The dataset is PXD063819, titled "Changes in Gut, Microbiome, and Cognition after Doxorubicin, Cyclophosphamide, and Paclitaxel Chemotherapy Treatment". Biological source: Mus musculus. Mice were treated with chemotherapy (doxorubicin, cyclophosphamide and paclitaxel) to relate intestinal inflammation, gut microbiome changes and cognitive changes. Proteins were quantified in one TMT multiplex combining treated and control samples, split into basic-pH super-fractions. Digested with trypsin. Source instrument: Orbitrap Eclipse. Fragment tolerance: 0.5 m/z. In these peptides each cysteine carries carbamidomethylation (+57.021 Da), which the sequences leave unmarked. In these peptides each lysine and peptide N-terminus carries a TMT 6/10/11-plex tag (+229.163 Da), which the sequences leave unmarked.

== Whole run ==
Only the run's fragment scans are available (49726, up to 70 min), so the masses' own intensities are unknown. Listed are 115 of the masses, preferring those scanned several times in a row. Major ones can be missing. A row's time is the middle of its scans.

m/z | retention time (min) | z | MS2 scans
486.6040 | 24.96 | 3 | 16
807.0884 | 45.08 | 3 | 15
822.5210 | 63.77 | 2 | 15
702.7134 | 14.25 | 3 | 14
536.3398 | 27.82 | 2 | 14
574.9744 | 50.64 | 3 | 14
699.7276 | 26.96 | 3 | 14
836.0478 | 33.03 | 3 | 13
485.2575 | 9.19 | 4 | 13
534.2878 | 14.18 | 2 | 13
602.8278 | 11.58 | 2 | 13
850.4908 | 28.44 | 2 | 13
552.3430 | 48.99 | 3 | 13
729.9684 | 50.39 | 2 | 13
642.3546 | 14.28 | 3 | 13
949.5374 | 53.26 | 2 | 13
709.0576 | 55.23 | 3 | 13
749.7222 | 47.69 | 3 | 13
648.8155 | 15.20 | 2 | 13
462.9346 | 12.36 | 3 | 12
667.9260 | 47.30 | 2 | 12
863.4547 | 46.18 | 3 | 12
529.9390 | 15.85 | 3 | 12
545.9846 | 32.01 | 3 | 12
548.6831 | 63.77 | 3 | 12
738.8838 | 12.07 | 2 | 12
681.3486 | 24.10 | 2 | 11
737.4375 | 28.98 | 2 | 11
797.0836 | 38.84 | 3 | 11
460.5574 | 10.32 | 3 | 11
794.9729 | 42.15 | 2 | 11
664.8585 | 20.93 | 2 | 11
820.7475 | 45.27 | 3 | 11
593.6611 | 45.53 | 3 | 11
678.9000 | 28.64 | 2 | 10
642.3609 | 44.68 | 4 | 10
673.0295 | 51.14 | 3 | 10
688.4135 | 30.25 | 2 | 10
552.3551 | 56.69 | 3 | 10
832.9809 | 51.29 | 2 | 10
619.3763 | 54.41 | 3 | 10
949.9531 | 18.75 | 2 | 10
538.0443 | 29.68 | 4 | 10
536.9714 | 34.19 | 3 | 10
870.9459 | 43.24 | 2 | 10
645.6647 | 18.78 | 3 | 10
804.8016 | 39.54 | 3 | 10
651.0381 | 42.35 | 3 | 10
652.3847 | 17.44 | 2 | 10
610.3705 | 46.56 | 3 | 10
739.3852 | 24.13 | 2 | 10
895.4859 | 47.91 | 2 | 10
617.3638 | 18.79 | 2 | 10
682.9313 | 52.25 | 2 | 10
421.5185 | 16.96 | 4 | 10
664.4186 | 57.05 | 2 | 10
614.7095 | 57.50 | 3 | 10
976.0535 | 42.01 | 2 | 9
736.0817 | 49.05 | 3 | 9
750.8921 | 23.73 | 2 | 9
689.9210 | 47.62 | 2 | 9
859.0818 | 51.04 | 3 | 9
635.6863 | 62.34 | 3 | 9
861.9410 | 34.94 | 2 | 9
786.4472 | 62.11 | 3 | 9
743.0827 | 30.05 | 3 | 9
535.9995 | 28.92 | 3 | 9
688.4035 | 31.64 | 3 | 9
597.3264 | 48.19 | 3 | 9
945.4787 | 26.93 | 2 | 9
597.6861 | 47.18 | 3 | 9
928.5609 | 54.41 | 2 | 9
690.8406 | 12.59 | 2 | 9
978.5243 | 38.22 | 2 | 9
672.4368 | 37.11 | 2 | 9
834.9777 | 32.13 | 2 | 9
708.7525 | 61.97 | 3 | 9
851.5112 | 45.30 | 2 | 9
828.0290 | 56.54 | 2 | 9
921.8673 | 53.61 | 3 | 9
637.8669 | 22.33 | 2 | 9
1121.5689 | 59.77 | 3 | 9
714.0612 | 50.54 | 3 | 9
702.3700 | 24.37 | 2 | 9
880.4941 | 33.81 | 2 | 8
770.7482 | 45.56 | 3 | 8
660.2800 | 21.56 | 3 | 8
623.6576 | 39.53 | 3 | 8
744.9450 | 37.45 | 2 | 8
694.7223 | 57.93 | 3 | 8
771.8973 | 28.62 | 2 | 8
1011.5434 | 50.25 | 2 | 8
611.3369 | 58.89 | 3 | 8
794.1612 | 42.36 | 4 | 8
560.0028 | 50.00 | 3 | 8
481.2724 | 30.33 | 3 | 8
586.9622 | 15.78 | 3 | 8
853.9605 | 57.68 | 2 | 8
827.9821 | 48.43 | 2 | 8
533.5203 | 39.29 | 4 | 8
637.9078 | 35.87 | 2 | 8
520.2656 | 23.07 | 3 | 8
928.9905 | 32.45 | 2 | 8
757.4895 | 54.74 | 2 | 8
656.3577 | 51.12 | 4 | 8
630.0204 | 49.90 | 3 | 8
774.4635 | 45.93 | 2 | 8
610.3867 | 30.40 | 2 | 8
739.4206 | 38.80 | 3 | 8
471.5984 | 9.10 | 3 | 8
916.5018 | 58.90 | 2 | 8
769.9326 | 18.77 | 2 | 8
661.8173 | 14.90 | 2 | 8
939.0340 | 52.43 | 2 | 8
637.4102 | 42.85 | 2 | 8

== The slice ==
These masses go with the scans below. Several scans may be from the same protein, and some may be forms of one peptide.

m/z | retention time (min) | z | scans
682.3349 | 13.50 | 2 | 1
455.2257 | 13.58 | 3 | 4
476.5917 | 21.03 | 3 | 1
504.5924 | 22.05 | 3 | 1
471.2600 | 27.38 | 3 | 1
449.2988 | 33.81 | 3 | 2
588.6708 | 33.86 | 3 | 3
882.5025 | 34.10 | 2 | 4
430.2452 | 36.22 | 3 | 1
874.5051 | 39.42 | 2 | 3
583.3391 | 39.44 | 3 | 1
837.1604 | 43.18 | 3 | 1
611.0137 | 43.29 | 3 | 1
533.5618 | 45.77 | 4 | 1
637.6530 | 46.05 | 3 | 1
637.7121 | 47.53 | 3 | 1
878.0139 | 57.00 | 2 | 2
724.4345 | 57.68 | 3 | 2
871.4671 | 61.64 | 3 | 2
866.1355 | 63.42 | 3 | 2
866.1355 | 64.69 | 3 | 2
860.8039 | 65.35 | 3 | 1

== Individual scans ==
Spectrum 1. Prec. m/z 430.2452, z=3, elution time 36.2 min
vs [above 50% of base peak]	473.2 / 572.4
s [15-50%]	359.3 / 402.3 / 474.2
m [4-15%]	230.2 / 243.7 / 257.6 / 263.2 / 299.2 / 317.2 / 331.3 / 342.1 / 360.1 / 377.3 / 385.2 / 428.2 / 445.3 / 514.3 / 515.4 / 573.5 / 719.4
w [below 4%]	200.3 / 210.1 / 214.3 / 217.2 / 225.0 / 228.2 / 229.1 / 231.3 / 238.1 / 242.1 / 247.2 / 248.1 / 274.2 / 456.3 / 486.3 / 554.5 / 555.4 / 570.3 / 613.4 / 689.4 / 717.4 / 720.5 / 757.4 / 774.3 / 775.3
Ions assigned: y_2+ +VR 274.2 | y_3+ +Q 402.3 | y_5+ +GI 572.4 | y_6+ +F 719.4 | b_1+ +E 359.3 | b_2+ +N 473.2 | b_3+ +P 570.3 | b_5+ +FG 774.3 | y_3-NH3+ 385.2 | y_5-NH3+ 555.4 | b_2-NH3+ 456.3 | a_1+ 331.3 | a_2+ 445.3 | b_2+ isotope 474.2 | y_5+ isotope 573.5 | y_6+ isotope 720.5 | b_5+ isotope 775.3
Sequences that fit:
1. ENPFGIQVR (90%)

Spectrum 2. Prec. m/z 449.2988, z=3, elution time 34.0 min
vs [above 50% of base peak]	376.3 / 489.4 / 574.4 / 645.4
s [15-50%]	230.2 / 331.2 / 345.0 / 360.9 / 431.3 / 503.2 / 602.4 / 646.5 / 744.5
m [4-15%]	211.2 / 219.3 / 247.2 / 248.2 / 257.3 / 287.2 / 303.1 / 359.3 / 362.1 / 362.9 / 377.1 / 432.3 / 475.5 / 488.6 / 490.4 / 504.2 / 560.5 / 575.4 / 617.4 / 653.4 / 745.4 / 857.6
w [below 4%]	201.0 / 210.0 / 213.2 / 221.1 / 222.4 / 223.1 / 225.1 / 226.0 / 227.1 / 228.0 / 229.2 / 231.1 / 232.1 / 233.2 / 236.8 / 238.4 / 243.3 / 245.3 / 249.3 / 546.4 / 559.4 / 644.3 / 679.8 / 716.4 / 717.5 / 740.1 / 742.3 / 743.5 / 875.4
Ions assigned: y_1+ +K 376.3 | y_2+ +L 489.4 | y_3+ +I 602.4 | b_1+ +T 331.2 | b_3+ +TA 503.2 | b_4+ +A 574.4 | b_5+ +A 645.4 | b_6+ +V 744.5 | b_7+ +I 857.6 | y_1-NH3+ 359.3 | a_1+ 303.1 | y_1+ isotope 377.1 | y_2+ isotope 490.4 | b_3+ isotope 504.2 | b_4+ isotope 575.4 | b_5+ isotope 646.5 | b_6+ isotope 745.4
Sequences that fit:
1. TTAAAVILK (99%)

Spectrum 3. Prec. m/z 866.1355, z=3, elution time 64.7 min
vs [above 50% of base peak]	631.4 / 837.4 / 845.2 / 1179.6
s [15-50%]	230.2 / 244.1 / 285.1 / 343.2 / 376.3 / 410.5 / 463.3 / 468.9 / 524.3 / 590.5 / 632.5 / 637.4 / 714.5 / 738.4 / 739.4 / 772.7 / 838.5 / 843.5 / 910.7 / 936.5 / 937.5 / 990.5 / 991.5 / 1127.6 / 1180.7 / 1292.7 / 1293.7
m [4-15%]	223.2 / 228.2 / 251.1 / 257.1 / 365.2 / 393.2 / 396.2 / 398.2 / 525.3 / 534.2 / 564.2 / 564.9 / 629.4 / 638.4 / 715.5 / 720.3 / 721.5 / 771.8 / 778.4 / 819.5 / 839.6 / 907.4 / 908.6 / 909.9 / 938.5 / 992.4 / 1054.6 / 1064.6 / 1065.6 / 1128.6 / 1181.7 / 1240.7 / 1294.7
Ions assigned: y_1+ +K 376.3 | y_2+ +S 463.3 | y_3+ +A 534.2 | y_4+ +P 631.4 | y_5+ +M[+15.9949] 778.4 | y_6+ +E 907.4 | y_7+ +F 1054.6 | b_1+ +Y 393.2 | b_2+ +M 524.3 | b_3+ +L 637.4 | b_4+ +T 738.4 | b_5+ +V 837.4 | b_6+ +V 936.5 | b_6++ 468.9 | b_7+ +Q 1064.6 | b_8+ +D 1179.6 | b_9+ +I 1292.7 | b_11++ +LH 771.8 | b_12++ +F 845.2 | b_13++ +E 909.9 | y_2-H2O++ 223.2 | b_4-H2O+ 720.3 | b_5-H2O+ 819.5 | a_1+ 365.2 | b_2+ isotope 525.3 | y_4+ isotope 632.5 | b_3+ isotope 638.4 | b_4+ isotope 739.4 | b_5+ isotope 838.5 | b_6+ isotope 937.5 | b_7+ isotope 1065.6 | b_8+ isotope 1180.7
Sequences that fit:
1. YMLTVVQDILHFEM[+15.9949]PASK (99%)

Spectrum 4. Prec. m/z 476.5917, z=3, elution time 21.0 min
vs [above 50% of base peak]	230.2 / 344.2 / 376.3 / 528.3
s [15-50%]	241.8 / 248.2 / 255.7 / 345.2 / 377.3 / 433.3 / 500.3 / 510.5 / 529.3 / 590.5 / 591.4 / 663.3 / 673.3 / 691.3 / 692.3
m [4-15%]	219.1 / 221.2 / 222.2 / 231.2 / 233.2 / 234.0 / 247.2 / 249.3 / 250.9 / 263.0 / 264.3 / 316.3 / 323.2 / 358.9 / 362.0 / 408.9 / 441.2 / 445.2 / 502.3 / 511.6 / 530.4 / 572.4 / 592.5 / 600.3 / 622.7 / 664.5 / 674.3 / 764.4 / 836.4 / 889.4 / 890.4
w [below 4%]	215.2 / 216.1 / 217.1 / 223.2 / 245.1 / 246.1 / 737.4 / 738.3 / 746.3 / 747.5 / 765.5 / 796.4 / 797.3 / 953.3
Ions assigned: y_1+ +K 376.3 | y_3+ +DV 590.5 | y_4+ +M[+15.9949] 737.4 | b_1+ +N 344.2 | b_2+ +P 441.2 | b_3+ +S 528.3 | b_4+ +Y 691.3 | b_6+ +M[+15.9949]D 953.3 | y_3-H2O+ 572.4 | b_4-H2O+ 673.3 | a_1+ 316.3 | a_3+ 500.3 | y_1+ isotope 377.3 | b_3+ isotope 529.3 | y_3+ isotope 591.4 | b_4-H2O+ isotope 674.3
Sequences that fit:
1. NPSYM[+15.9949]DVK (99%)

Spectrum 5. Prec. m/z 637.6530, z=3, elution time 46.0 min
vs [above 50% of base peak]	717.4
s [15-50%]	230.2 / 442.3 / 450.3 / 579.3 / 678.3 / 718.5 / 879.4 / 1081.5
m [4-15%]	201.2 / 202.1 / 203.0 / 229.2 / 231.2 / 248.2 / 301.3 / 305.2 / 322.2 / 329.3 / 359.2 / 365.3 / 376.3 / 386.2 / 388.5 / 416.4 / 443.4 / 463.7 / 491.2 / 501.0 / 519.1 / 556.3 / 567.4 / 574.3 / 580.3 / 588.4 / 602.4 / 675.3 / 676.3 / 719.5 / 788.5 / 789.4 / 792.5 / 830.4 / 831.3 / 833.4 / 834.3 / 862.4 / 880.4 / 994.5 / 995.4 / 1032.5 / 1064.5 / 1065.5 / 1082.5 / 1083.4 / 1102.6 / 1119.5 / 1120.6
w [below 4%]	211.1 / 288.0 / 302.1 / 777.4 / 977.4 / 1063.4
Ions assigned: y_2+ +FR 322.2 | y_3+ +Q 450.3 | y_4+ +E 579.3 | y_5+ +V 678.3 | y_6+ +N 792.5 | y_7+ +S 879.4 | y_8+ +D 994.5 | y_9+ +S 1081.5 | b_1+ +V 329.3 | b_2+ +S 416.4 | b_3+ +W 602.4 | b_4+ +D 717.4 | b_5+ +I 830.4 | b_7+ +SD 1032.5 | b_8+ +S 1119.5 | y_2-NH3+ 305.2 | y_7-NH3+ 862.4 | y_9-NH3+ 1064.5 | a_1+ 301.3 | a_3+ 574.3 | y_4+ isotope 580.3 | b_4+ isotope 718.5 | y_7+ isotope 880.4 | y_8+ isotope 995.4 | y_9-NH3+ isotope 1065.5 | y_9+ isotope 1082.5 | b_8+ isotope 1120.6
Sequences that fit:
1. VSWDISDSNVEQFR (99%)

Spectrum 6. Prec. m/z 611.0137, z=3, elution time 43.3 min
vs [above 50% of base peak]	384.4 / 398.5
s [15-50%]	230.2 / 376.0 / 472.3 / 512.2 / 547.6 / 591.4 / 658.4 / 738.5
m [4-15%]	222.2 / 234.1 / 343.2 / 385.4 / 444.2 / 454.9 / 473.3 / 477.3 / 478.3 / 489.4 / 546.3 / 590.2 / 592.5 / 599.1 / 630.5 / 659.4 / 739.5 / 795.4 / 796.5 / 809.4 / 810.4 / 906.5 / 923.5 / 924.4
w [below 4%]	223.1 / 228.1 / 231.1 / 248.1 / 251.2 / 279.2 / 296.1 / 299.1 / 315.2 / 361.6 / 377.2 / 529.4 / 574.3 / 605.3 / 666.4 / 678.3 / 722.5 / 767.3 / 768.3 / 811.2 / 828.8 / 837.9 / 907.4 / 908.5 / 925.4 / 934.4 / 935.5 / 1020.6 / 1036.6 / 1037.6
Ions assigned: y_2+ +TK 477.3 | y_3+ +N 591.4 | y_4+ +F 738.5 | y_5+ +A 809.4 | y_6+ +N 923.5 | y_7+ +L 1036.6 | b_1+ +I 343.2 | b_2+ +E 472.3 | b_3+ +W 658.4 | b_4+ +H 795.4 | b_4++ 398.5 | b_5+ +L 908.5 | b_5++ 454.9 | b_6++ +N 512.2 | b_7++ +A 547.6 | y_3-NH3+ 574.3 | y_6-NH3+ 906.5 | a_1+ 315.2 | a_2+ 444.2 | a_3+ 630.5 | b_2+ isotope 473.3 | y_2+ isotope 478.3 | y_3+ isotope 592.5 | y_4+ isotope 739.5 | b_4+ isotope 796.5 | y_5+ isotope 810.4 | y_6-NH3+ isotope 907.4
Sequences that fit:
1. IEWHLNAFNTK (99%)

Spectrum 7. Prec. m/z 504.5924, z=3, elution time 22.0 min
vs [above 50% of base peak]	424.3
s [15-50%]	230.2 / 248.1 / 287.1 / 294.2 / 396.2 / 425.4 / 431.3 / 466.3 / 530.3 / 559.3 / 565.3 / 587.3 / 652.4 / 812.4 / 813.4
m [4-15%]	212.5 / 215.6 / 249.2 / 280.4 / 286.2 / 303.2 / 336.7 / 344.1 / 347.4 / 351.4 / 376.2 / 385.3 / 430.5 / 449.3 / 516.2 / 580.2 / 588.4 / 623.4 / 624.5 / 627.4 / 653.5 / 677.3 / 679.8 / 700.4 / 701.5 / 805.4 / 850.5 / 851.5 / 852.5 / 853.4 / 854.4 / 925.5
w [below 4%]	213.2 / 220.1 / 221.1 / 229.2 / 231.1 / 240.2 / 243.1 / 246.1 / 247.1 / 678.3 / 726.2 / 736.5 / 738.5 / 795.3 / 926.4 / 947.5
Ions assigned: y_2+ +AR 246.1 | y_3+ +G 303.2 | y_4+ +Y 466.3 | y_5+ +V 565.3 | y_6+ +S 652.4 | y_7+ +C 812.4 | y_8+ +L 925.5 | b_1+ +G 287.1 | b_2+ +H 424.3 | b_3+ +Y 587.3 | b_3++ 294.2 | b_4+ +L 700.4 | b_6+ +CS 947.5 | a_2+ 396.2 | a_3+ 559.3 | b_2+ isotope 425.4 | b_3+ isotope 588.4 | y_6+ isotope 653.5 | b_4+ isotope 701.5 | y_7+ isotope 813.4 | y_8+ isotope 926.4
Sequences that fit:
1. GHYLCSVYGAR (99%)

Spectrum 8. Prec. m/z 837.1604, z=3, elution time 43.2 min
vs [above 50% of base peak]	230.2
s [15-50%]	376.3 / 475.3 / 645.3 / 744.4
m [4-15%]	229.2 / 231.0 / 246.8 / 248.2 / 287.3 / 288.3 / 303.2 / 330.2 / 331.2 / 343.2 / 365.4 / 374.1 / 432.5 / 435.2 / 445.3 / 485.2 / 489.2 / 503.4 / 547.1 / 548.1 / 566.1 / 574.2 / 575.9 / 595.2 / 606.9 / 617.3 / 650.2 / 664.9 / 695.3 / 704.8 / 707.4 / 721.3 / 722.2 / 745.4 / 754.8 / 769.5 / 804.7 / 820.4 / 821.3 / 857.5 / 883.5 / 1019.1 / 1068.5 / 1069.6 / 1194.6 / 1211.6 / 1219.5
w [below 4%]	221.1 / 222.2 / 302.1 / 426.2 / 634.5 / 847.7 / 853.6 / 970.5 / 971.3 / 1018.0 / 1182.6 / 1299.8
Compared with scan 2, the neutral mass is about 1163.58 Da heavier. Shared peaks include that scan's b_1+, b_3+, b_4+, b_5+, b_6+, b_7+ and y_1+.
Ions assigned: y_1+ +K 376.3 | y_2+ +V 475.3 | y_4+ +MD 721.3 | y_7+ +PSY 1068.5 | y_8+ +N 1182.6 | y_11++ +ILK 883.5 | b_1+ +T 331.2 | b_2+ +T 432.5 | b_3+ +A 503.4 | b_4+ +A 574.2 | b_5+ +A 645.3 | b_6+ +V 744.4 | b_7+ +I 857.5 | b_8+ +L 970.5 | b_3-H2O+ 485.2 | a_1+ 303.2 | y_4+ isotope 722.2 | b_6+ isotope 745.4 | y_7+ isotope 1069.6
Sequences that fit:
1. TTAAAVILKNPSYMDVK (99%)

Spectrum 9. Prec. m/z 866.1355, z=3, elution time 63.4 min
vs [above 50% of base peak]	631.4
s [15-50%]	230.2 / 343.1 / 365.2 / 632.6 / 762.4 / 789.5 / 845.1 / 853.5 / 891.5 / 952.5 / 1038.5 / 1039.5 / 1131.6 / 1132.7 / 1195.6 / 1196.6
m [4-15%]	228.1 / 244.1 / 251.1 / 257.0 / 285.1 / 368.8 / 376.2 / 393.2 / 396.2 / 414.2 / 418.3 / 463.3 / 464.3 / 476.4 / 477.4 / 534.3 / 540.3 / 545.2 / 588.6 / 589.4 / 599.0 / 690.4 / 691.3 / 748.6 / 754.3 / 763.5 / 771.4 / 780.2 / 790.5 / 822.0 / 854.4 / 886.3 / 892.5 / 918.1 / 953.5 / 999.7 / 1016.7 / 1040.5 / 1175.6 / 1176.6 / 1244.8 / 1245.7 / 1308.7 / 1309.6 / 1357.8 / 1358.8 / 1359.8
The same precursor as scan 3. A modification may sit on another residue here, which would move the fragments between the two sites. Recurring here: that scan's b_1+, y_1+, y_2+, y_3+ and y_4+.
Ions assigned: y_1+ +K 376.2 | y_2+ +S 463.3 | y_3+ +A 534.3 | y_4+ +P 631.4 | y_5+ +M 762.4 | y_6+ +E 891.5 | y_7+ +F 1038.5 | y_8+ +H 1175.6 | y_8++ 588.6 | b_1+ +Y 393.2 | b_2+ +M[+15.9949] 540.3 | b_4+ +LT 754.3 | b_6+ +VV 952.5 | b_8+ +QD 1195.6 | b_9+ +I 1308.7 | b_11++ +LH 780.2 | b_13++ +FE 918.1 | a_1+ 365.2 | b_5+ or b_12++ 853.5 | y_2+ isotope 464.3 | y_4+ isotope 632.6 | y_5+ isotope 763.5 | y_6+ isotope 892.5 | b_6+ isotope 953.5 | y_7+ isotope 1039.5 | b_9+ isotope 1309.6
Sequences that fit:
1. YM[+15.9949]LTVVQDILHFEMPASK (99%)

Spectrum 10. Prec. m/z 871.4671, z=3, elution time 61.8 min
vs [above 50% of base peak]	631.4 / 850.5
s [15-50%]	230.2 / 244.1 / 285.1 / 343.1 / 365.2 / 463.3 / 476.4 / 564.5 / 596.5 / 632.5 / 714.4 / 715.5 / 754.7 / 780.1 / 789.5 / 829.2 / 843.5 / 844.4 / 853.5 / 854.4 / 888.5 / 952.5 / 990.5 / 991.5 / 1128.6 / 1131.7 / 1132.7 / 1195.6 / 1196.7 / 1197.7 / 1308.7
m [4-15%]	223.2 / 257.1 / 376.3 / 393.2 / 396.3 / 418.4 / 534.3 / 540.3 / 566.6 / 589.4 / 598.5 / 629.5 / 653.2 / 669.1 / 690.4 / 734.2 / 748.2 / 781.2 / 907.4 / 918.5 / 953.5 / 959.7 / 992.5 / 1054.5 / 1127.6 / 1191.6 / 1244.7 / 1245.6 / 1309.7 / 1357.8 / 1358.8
Relative to scan 3, this peptide measures about 15.99 Da heavier. Recurring here: that scan's b_1+, y_1+, y_2+, y_3+, y_4+, y_6+ and y_7+. Moved by the same mass, divided by the ion's charge: that scan's b_2+ to 540.3, b_6+ to 952.5, b_8+ to 1195.6, b_9+ to 1308.7, b_11++ to 780.1.
Ions assigned: y_1+ +K 376.3 | y_2+ +S 463.3 | y_3+ +A 534.3 | y_4+ +P 631.4 | y_6+ +EM[+15.9949] 907.4 | y_7+ +F 1054.5 | y_8+ +H 1191.6 | y_8++ 596.5 | b_1+ +Y 393.2 | b_2+ +M[+15.9949] 540.3 | b_6+ 952.5 | b_8+ +QD 1195.6 | b_9+ +I 1308.7 | b_11++ +LH 780.1 | a_1+ 365.2 | b_5+ or b_12++ 853.5 | y_4+ isotope 632.5 | b_6+ isotope 953.5 | b_8+ isotope 1196.7 | b_9+ isotope 1309.7
Sequences that fit:
1. YM[+15.9949]LTVVQDILHFEM[+15.9949]PASK (99%)

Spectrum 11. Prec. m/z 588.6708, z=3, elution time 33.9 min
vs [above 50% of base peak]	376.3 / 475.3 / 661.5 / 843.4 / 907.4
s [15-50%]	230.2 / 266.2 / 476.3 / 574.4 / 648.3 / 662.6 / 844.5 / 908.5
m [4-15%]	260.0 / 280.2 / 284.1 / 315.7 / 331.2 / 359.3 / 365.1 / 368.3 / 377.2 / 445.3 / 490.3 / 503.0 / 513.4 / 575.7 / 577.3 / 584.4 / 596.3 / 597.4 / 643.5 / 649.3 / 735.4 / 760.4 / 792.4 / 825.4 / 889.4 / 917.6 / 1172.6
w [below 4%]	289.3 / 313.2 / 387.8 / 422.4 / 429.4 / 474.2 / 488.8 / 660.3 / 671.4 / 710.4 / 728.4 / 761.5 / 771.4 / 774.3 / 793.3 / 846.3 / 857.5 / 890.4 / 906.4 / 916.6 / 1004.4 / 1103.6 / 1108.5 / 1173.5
Ions assigned: y_1+ +K 376.3 | y_2+ +V 475.3 | y_3+ +V 574.4 | y_4+ +S 661.5 | y_4++ 331.2 | y_5+ +V 760.4 | y_6+ +P 857.5 | y_6++ 429.4 | b_2+ +M[+15.9949]L 490.3 | b_3+ +S 577.3 | b_4+ +A 648.3 | b_5+ +S 735.4 | b_6+ +G 792.4 | b_7+ +D 907.4 | b_8+ +P 1004.4 | b_8++ 503.0 | b_9+ +V 1103.6 | y_1-NH3+ 359.3 | y_4-H2O+ 643.5 | b_7-H2O+ 889.4 | b_10-H2O+ 1172.6 | y_2+ isotope 476.3 | b_4+ isotope 649.3 | y_4+ isotope 662.6 | y_5+ isotope 761.5 | b_6+ isotope 793.3 | b_7-H2O+ isotope 890.4 | b_7+ isotope 908.5 | b_10-H2O+ isotope 1173.5
Sequences that fit:
1. M[+15.9949]LSASGDPVSVVK (99%)

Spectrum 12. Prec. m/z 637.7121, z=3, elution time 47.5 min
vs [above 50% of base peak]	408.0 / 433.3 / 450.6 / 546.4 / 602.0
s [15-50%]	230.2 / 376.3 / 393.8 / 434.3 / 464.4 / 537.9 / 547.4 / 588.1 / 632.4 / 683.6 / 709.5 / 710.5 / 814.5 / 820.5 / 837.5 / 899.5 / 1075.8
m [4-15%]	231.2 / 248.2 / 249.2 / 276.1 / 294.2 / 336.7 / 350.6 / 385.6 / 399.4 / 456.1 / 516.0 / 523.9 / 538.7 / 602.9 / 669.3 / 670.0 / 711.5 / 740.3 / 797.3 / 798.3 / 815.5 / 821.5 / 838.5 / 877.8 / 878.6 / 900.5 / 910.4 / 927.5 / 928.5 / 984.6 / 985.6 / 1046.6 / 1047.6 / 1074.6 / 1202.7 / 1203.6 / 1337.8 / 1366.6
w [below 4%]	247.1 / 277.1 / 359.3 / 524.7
Ions assigned: y_1+ +K 376.3 | y_2+ +G 433.3 | y_3+ +I 546.4 | y_4+ +Y 709.5 | y_5+ +Q 837.5 | y_6+ +F 984.6 | b_3++ +RSN 294.2 | b_5+ +LN 814.5 | b_5++ 408.0 | b_6+ +I 927.5 | b_6++ 464.4 | b_7+ +F 1074.6 | b_7++ 537.9 | b_8+ +Q 1202.7 | b_8++ 602.0 | b_9++ +Y 683.6 | y_1-NH3+ 359.3 | y_5-NH3+ 820.5 | y_2+ isotope 434.3 | y_3+ isotope 547.4 | y_4+ isotope 710.5 | b_5+ isotope 815.5 | y_5-NH3+ isotope 821.5 | y_5+ isotope 838.5 | b_6+ isotope 928.5
Sequences that fit:
1. RSNLNIFQYIGK (99%)

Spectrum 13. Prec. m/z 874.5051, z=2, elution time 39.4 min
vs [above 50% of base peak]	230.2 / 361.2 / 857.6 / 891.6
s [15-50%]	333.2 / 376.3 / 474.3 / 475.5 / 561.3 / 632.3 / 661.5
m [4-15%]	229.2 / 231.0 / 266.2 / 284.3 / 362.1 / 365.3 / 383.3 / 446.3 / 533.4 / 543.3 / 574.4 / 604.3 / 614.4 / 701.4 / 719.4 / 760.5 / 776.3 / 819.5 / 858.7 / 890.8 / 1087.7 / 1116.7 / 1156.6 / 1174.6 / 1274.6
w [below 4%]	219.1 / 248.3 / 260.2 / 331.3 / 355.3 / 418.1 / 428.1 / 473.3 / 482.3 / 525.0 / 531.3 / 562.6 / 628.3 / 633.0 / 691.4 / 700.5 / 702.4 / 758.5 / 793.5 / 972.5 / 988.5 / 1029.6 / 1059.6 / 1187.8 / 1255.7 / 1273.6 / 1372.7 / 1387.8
Compared with scan 11, this peptide measures about 15.99 Da lighter. Shared peaks include that scan's y_1+, y_2+, y_3+, y_4+, y_5+ and y_6+. Moved by the same mass: that scan's b_2+ to 474.3, b_3+ to 561.3, b_4+ to 632.3, b_5+ to 719.4, b_6+ to 776.3.
Ions assigned: y_1+ +K 376.3 | y_2+ +V 475.5 | y_3+ +V 574.4 | y_4+ +S 661.5 | y_5+ +V 760.5 | y_6+ +P 857.6 | y_7+ +D 972.5 | y_8+ +G 1029.6 | y_9+ +S 1116.7 | y_10+ +A 1187.8 | y_12+ +LS 1387.8 | b_1+ +M 361.2 | b_2+ +L 474.3 | b_3+ +S 561.3 | b_4+ +A 632.3 | b_5+ +S 719.4 | b_6+ +G 776.3 | b_7+ +D 891.6 | b_8+ +P 988.5 | b_9+ +V 1087.7 | b_10+ +S 1174.6 | b_11+ +V 1273.6 | b_12+ +V 1372.7 | b_3-H2O+ 543.3 | b_4-H2O+ 614.4 | b_5-H2O+ 701.4 | b_6-H2O+ 758.5 | b_10-H2O+ 1156.6 | b_11-H2O+ 1255.7 | a_1+ 333.2 | a_2+ 446.3 | a_3+ 533.4 | a_4+ 604.3 | a_5+ 691.4 | a_9+ 1059.6 | b_1+ isotope 362.1 | y_6+ isotope 858.7
Sequences that fit:
1. MLSASGDPVSVVK (99%)

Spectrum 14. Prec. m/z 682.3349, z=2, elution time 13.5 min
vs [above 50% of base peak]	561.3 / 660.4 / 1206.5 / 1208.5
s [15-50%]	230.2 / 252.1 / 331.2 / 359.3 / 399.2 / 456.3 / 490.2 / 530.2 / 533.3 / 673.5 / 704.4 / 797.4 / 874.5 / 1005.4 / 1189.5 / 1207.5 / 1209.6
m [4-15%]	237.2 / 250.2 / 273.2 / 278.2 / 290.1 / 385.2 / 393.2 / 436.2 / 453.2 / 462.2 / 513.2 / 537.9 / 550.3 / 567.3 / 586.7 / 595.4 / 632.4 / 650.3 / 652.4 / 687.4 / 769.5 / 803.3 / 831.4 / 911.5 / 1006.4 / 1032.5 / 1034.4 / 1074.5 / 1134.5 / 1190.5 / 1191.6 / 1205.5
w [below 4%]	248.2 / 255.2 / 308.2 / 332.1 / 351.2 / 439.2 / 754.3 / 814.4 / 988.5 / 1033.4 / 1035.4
Ions assigned: y_2+ +DR 290.1 | y_3+ +Y 453.2 | y_4+ +N 567.3 | y_5+ +H 704.4 | y_6+ +V 803.3 | y_7+ +A 874.5 | y_8+ +M 1005.4 | b_1+ +E 359.3 | b_2+ +M 490.2 | b_3+ +A 561.3 | b_4+ +V 660.4 | b_5+ +H 797.4 | b_5++ 399.2 | b_6+ +N 911.5 | b_6++ 456.3 | b_7+ +Y 1074.5 | b_8+ +D 1189.5 | b_8++ 595.4 | y_2-NH3+ 273.2 | y_3-NH3+ 436.2 | y_4-NH3+ 550.3 | y_6-H2O++ 393.2 | y_8-NH3+ 988.5 | a_1+ 331.2 | a_2+ 462.2 | a_3+ 533.3 | a_4+ 632.4 | a_5+ 769.5 | p-H2O++ 673.5 | y_8+ isotope 1006.4 | b_8+ isotope 1190.5
Sequences that fit:
1. EMAVHNYDR (99%)

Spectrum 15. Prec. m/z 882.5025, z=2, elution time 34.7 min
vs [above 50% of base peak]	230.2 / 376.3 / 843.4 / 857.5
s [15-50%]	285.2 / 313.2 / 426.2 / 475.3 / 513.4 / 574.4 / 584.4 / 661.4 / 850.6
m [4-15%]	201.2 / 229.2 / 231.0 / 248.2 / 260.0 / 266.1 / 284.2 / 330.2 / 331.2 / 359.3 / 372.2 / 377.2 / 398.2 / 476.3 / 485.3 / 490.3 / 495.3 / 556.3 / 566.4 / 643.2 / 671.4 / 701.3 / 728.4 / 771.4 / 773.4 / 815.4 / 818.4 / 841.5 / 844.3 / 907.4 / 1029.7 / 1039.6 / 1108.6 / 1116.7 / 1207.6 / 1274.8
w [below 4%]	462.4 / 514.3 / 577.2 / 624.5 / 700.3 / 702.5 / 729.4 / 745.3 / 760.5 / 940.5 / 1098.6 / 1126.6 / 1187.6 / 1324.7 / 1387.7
Same neutral mass as scan 11, at another charge. The peaks in common include that scan's b_3+, b_7+, y_1+, y_2+, y_3+, y_4+, y_5+ and y_6+.
Ions assigned: y_1+ +K 376.3 | y_2+ +V 475.3 | y_3+ +V 574.4 | y_4+ +S 661.4 | y_5+ +V 760.5 | y_6+ +P 857.5 | y_8+ +GD 1029.7 | y_9+ +S 1116.7 | y_10+ +A 1187.6 | y_11+ +S 1274.8 | y_12+ +L 1387.7 | b_1+ +M[+15.9949] 377.2 | b_2+ +L 490.3 | b_3+ +S 577.2 | b_7+ 907.4 | y_1-NH3+ 359.3 | y_3-H2O+ 556.3 | y_9-H2O+ 1098.6 | a_2+ 462.4 | y_2+ isotope 476.3
Sequences that fit:
1. M[+15.9949]LSASGDPVSVVK (99%)

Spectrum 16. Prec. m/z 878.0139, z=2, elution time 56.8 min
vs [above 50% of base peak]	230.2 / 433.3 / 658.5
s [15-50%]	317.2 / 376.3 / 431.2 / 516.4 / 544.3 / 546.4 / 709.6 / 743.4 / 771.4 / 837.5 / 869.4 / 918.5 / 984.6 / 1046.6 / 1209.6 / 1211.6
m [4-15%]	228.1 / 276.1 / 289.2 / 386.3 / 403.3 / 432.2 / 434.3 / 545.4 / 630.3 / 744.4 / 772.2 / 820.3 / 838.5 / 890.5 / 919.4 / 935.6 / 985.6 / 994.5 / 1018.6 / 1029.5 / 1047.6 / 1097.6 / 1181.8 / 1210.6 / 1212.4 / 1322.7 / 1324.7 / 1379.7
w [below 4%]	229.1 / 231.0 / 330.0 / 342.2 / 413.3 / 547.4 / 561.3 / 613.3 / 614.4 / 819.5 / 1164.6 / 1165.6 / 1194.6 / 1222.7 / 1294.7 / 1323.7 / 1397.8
Relative to scan 12, this peptide measures about 156.10 Da lighter. Recurring here: that scan's y_1+, y_2+, y_3+, y_4+, y_5+ and y_6+. Moved by the same mass: that scan's b_5+ to 658.5 (b_4+ here), b_6+ to 771.4 (b_5+ here), b_7+ to 918.5 (b_6+ here), b_8+ to 1046.6 (b_7+ here).
Ions assigned: y_1+ +K 376.3 | y_2+ +G 433.3 | y_3+ +I 546.4 | y_4+ +Y 709.6 | y_5+ +Q 837.5 | y_6+ +F 984.6 | y_7+ +I 1097.6 | y_8+ +N 1211.6 | y_9+ +L 1324.7 | b_1+ +S 317.2 | b_2+ +N 431.2 | b_3+ +L 544.3 | b_4+ +N 658.5 | b_5+ +I 771.4 | b_6+ +F 918.5 | b_7+ +Q 1046.6 | b_8+ +Y 1209.6 | b_9+ +I 1322.7 | b_10+ +G 1379.7 | y_5-H2O+ 819.5 | y_8-NH3+ 1194.6 | b_2-H2O+ 413.3 | b_7-NH3+ 1029.5 | a_1+ 289.2 | a_2+ 403.3 | a_3+ 516.4 | a_4+ 630.3 | a_5+ 743.4 | a_6+ 890.5 | a_7+ 1018.6 | a_9+ 1294.7 | p-H2O++ 869.4 | b_2+ isotope 432.2 | y_2+ isotope 434.3 | b_3+ isotope 545.4 | y_3+ isotope 547.4 | y_5+ isotope 838.5 | b_6+ isotope 919.4 | y_6+ isotope 985.6 | b_7+ isotope 1047.6 | b_8+ isotope 1210.6 | y_8+ isotope 1212.4 | b_9+ isotope 1323.7
Sequences that fit:
1. SNLNIFQYIGK (99%)

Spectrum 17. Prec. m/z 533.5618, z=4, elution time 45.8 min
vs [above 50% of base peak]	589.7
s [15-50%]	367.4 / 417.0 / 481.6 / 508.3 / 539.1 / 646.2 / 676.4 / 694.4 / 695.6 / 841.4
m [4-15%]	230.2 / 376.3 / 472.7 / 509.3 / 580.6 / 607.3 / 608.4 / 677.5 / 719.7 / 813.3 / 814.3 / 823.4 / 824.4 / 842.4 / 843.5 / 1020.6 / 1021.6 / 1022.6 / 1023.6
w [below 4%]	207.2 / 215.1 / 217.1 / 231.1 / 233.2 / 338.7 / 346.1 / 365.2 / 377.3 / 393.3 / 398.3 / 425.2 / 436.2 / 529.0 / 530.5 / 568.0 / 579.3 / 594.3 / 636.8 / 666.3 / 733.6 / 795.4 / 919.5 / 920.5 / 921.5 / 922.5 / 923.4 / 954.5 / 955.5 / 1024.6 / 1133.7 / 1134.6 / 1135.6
Ions assigned: y_1+ +K 376.3 | y_2+ +K 733.6 | y_2++ 367.4 | y_3++ +V 417.0 | y_4++ +E 481.6 | y_5++ +D 539.1 | y_6++ +T 589.7 | y_7++ +I 646.2 | y_8++ +F 719.7 | b_1+ +Y 393.3 | b_2+ +D 508.3 | b_3+ +V 607.3 | b_4+ +S 694.4 | b_5+ +F 841.4 | b_6+ +I 954.5 | b_4-H2O+ 676.4 | b_5-H2O+ 823.4 | a_3+ 579.3 | a_4+ 666.3 | y_1+ isotope 377.3 | b_2+ isotope 509.3 | b_3+ isotope 608.4 | b_4-H2O+ isotope 677.5 | b_5-H2O+ isotope 824.4 | b_5+ isotope 842.4
Sequences that fit:
1. YDVSFITDEVKK (99%)

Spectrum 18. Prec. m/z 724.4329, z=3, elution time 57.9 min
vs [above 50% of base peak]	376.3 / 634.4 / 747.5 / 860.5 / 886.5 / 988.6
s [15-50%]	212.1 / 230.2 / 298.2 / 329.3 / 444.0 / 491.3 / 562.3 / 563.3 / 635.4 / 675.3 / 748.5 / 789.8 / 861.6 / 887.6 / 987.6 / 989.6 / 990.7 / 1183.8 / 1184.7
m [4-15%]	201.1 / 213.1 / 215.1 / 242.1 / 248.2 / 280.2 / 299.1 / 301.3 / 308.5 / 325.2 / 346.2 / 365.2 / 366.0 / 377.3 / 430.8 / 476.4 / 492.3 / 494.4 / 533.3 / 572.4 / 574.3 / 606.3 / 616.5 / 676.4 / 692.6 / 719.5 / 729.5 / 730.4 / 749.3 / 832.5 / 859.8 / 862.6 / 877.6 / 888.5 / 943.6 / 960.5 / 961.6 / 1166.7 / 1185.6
Ions assigned: y_1+ +K 376.3 | y_2+ +D 491.3 | y_3+ +A 562.3 | y_4+ +L 675.3 | y_6+ +PN 886.5 | y_6++ 444.0 | y_7+ +T 987.6 | y_7++ 494.4 | y_9+ +PV 1183.8 | b_1+ +V 329.3 | b_2+ +F 476.4 | b_3+ +G 533.3 | b_4+ +T 634.4 | b_5+ +L 747.5 | b_6+ +L 860.5 | b_6++ 430.8 | b_7+ +Q 988.6 | b_4-H2O+ 616.5 | b_5-H2O+ 729.5 | a_1+ 301.3 | a_4+ 606.3 | y_9-NH3+ or b_9-H2O+ 1166.7 | y_1+ isotope 377.3 | y_2+ isotope 492.3 | y_3+ isotope 563.3 | b_4+ isotope 635.4 | y_4+ isotope 676.4 | b_5-H2O+ isotope 730.4 | b_5+ isotope 748.5 | b_6+ isotope 861.6 | y_6+ isotope 887.6 | b_7+ isotope 989.6
Sequences that fit:
1. VFGTLLQPVTPNLADK (99%)

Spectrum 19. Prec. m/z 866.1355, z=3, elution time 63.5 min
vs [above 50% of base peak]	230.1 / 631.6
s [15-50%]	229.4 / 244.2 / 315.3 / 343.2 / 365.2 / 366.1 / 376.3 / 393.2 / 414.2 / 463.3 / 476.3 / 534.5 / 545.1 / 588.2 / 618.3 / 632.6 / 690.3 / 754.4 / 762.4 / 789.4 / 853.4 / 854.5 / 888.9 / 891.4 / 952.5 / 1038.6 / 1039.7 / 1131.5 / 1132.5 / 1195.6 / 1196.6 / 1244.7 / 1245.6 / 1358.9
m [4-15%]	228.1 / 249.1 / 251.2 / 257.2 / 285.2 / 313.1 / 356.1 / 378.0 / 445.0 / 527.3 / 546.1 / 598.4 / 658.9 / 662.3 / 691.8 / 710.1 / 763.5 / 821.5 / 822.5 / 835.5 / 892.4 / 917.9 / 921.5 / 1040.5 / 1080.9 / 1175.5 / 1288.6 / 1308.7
Same precursor as scan 3. A modification may sit on another residue here, which would move the fragments between the two sites. Recurring here: that scan's b_1+, y_1+, y_2+, y_3+ and y_4+.
Ions assigned: y_1+ +K 376.3 | y_2+ +S 463.3 | y_3+ +A 534.5 | y_4+ +P 631.6 | y_5+ +M 762.4 | y_6+ +E 891.4 | y_7+ +F 1038.6 | y_8+ +H 1175.5 | y_9+ +L 1288.6 | b_1+ +Y 393.2 | b_4+ +M[+15.9949]LT 754.4 | b_6+ +VV 952.5 | b_8+ +QD 1195.6 | b_9+ +I 1308.7 | b_13++ 917.9 | b_5-H2O+ 835.5 | a_1+ 365.2 | b_5+ or b_12++ 853.4 | y_4+ isotope 632.6 | y_5+ isotope 763.5 | y_6+ isotope 892.4 | y_7+ isotope 1039.7
Sequences that fit:
1. YM[+15.9949]LTVVQDILHFEMPASK (99%)

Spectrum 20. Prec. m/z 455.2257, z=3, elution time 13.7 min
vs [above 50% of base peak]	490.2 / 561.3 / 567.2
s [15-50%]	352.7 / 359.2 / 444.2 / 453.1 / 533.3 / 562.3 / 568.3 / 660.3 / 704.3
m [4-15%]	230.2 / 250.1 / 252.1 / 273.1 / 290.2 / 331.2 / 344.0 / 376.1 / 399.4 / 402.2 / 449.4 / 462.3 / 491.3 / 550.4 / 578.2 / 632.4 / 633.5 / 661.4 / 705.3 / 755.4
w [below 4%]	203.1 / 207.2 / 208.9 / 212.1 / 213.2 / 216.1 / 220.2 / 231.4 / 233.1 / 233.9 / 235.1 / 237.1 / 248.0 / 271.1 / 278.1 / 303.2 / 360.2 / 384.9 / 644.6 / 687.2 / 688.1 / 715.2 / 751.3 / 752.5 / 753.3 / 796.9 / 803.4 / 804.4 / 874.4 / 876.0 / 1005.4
The same neutral mass as scan 14, in a different charge state and at about the same time. Recurring here: scan 14's b_5++, y_2+, y_3+, y_4+, y_5+, y_6+, y_7+ and y_8+.
Ions assigned: y_2+ +DR 290.2 | y_3+ +Y 453.1 | y_4+ +N 567.2 | y_5+ +H 704.3 | y_5++ 352.7 | y_6+ +V 803.4 | y_6++ 402.2 | y_7+ +A 874.4 | y_8+ +M 1005.4 | b_1+ +E 359.2 | b_2+ +M 490.2 | b_3+ +A 561.3 | b_4+ +V 660.3 | b_5++ +H 399.4 | y_2-NH3+ 273.1 | a_2+ 462.3 | a_3+ 533.3 | b_1+ isotope 360.2 | b_2+ isotope 491.3 | b_3+ isotope 562.3 | y_4+ isotope 568.3 | b_4+ isotope 661.4 | y_5+ isotope 705.3 | y_6+ isotope 804.4
Sequences that fit:
1. EMAVHNYDR (99%)

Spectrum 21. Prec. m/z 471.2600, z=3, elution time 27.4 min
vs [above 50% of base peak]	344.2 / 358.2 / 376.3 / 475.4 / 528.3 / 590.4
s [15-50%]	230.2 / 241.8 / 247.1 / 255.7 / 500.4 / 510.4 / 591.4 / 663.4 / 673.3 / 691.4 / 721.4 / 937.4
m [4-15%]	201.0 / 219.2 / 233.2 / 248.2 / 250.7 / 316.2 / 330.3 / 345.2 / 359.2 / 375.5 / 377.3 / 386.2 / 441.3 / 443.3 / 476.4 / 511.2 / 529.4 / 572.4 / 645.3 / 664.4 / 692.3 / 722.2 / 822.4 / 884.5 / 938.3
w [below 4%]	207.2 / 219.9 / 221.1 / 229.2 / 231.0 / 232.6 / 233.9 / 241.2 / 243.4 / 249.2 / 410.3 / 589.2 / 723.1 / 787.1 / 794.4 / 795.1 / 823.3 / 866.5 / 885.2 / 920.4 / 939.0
Relative to scan 4, the neutral mass is about 16.00 Da lighter. Recurring here: that scan's b_1+, b_2+, b_3+, b_4+, y_1+ and y_3+. Moved by the same mass: scan 4's b_6+ to 937.4, y_4+ to 721.4.
Ions assigned: y_1+ +K 376.3 | y_2+ +V 475.4 | y_3+ +D 590.4 | y_4+ +M 721.4 | y_5+ +Y 884.5 | b_1+ +N 344.2 | b_2+ +P 441.3 | b_3+ +S 528.3 | b_4+ +Y 691.4 | b_5+ +M 822.4 | b_6+ +D 937.4 | y_1-H2O+ 358.2 | y_3-H2O+ 572.4 | a_1+ 316.2 | a_3+ 500.4 | y_1-H2O+ isotope 359.2 | y_1+ isotope 377.3 | y_2+ isotope 476.4 | b_3+ isotope 529.4 | y_3+ isotope 591.4 | b_4+ isotope 692.3 | y_4+ isotope 722.2 | b_5+ isotope 823.3 | b_6+ isotope 938.3
Sequences that fit:
1. NPSYMDVK (99%)

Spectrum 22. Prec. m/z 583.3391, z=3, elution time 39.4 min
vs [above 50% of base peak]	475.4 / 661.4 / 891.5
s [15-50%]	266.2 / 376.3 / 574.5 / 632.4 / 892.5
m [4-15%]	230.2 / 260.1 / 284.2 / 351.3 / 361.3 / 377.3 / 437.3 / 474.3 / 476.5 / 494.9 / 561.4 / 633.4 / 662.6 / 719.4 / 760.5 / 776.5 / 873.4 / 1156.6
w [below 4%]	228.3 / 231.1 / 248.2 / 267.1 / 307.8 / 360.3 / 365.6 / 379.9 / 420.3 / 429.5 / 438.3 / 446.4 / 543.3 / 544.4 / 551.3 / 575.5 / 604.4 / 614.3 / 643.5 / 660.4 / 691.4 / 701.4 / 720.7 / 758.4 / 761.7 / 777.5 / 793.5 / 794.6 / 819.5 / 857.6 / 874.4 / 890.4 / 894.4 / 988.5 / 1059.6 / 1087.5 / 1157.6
The same neutral mass as scan 13, at another charge and at about the same time. The peaks in common include that scan's b_7+, b_9+, y_1+, y_2+, y_3+, y_4+, y_5+ and y_6+.
Ions assigned: y_1+ +K 376.3 | y_2+ +V 475.4 | y_3+ +V 574.5 | y_4+ +S 661.4 | y_5+ +V 760.5 | y_6+ +P 857.6 | b_1+ +M 361.3 | b_2+ +L 474.3 | b_3+ +S 561.4 | b_4+ +A 632.4 | b_5+ +S 719.4 | b_6+ +G 776.5 | b_7+ +D 891.5 | b_8++ +P 494.9 | b_9+ +V 1087.5 | y_4-H2O+ 643.5 | b_3-H2O+ 543.3 | b_4-H2O+ 614.3 | b_6-H2O+ 758.4 | b_6-H2O++ 379.9 | b_7-H2O+ 873.4 | b_7-H2O++ 437.3 | b_10-H2O+ 1156.6 | a_4+ 604.4 | y_1+ isotope 377.3 | y_2+ isotope 476.5 | y_3+ isotope 575.5 | b_4+ isotope 633.4 | y_4+ isotope 662.6 | b_6+ isotope 777.5 | b_7-H2O+ isotope 874.4 | b_7+ isotope 892.5 | b_10-H2O+ isotope 1157.6
Sequences that fit:
1. MLSASGDPVSVVK (99%)

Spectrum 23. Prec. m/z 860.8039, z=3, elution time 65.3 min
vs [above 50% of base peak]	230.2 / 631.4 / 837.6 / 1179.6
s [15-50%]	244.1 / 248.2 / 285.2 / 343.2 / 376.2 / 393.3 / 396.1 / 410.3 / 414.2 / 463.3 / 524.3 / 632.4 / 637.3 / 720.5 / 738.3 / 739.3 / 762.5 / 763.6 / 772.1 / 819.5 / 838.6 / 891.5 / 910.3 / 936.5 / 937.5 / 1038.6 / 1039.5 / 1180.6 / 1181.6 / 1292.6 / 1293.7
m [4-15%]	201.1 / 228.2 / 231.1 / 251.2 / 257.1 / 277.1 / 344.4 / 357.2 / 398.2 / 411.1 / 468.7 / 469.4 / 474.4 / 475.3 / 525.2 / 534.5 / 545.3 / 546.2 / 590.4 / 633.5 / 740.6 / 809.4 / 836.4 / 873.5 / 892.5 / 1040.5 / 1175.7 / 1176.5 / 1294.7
Relative to scan 3, this peptide measures about 15.99 Da lighter. Shared peaks include scan 3's b_8+, b_9+, b_11++, b_13++, y_1+, y_2+, y_3+ and y_4+. Moved by the same mass: scan 3's y_5+ to 762.5, y_6+ to 891.5, y_7+ to 1038.6.
Ions assigned: y_1+ +K 376.2 | y_2+ +S 463.3 | y_3+ +A 534.5 | y_4+ +P 631.4 | y_5+ +M 762.5 | y_6+ +E 891.5 | y_7+ +F 1038.6 | y_8+ +H 1175.7 | b_1+ +Y 393.3 | b_2+ +M 524.3 | b_3+ +L 637.3 | b_4+ +T 738.3 | b_5+ +V 837.6 | b_6+ +V 936.5 | b_8+ +QD 1179.6 | b_9+ +I 1292.6 | b_11++ +LH 772.1 | b_13++ +FE 910.3 | y_6-H2O+ 873.5 | b_4-H2O+ 720.5 | b_5-H2O+ 819.5 | b_12-H2O++ 836.4 | y_4+ isotope 632.4 | y_5+ isotope 763.6 | b_5+ isotope 838.6 | y_6+ isotope 892.5 | b_6+ isotope 937.5 | y_7+ isotope 1039.5 | y_8+ isotope 1176.5 | b_8+ isotope 1180.6 | b_9+ isotope 1293.7
Sequences that fit:
1. YMLTVVQDILHFEMPASK (99%)

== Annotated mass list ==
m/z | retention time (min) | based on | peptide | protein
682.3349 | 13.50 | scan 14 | EMAVHNYDR | Mttp
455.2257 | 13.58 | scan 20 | EMAVHNYDR | Mttp
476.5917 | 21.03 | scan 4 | NPSYM[+15.9949]DVK | Mttp
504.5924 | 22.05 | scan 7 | GHYLCSVYGAR | Dhrs1
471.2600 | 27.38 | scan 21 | NPSYMDVK | Mttp
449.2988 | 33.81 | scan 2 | TTAAAVILK | Mttp
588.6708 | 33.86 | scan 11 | M[+15.9949]LSASGDPVSVVK | Mttp
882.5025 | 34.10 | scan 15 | M[+15.9949]LSASGDPVSVVK | Mttp
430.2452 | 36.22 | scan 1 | ENPFGIQVR | Mgam
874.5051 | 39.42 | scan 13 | MLSASGDPVSVVK | Mttp
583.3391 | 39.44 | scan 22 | MLSASGDPVSVVK | Mttp
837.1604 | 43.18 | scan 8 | TTAAAVILKNPSYMDVK | Mttp
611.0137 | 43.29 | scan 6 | IEWHLNAFNTK | Col14a1
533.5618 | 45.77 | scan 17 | YDVSFITDEVKK | Mttp
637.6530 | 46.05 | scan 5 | VSWDISDSNVEQFR | Col14a1
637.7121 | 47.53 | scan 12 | RSNLNIFQYIGK | Mttp
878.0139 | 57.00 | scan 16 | SNLNIFQYIGK | Mttp
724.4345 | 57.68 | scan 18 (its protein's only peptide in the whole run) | VFGTLLQPVTPNLADK | Mars2 (rests on one peptide)
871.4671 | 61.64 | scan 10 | YM[+15.9949]LTVVQDILHFEM[+15.9949]PASK | Mttp
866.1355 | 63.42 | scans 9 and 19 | YM[+15.9949]LTVVQDILHFEMPASK | Mttp
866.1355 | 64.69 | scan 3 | YMLTVVQDILHFEM[+15.9949]PASK | Mttp
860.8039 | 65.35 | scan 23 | YMLTVVQDILHFEMPASK | Mttp

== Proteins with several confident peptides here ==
- Scans 2, 3, 4, 8, 9, 10, 11, 12, 13, 14, 15, 16, 17, 19, 20, 21, 22 and 23: 9 peptides of Microsomal triglyceride transfer protein large subunit (Mttp, O08601). These scans cover residues 511-522, 541-557, 573-590, 598-606, 644-655 and 716-728 of its 894 residues.
- Scans 5 and 6: 2 peptides of Collagen alpha-1(XIV) chain (Col14a1, Q80X19). These scans cover residues 209-219 and 754-767 of its 1797 residues.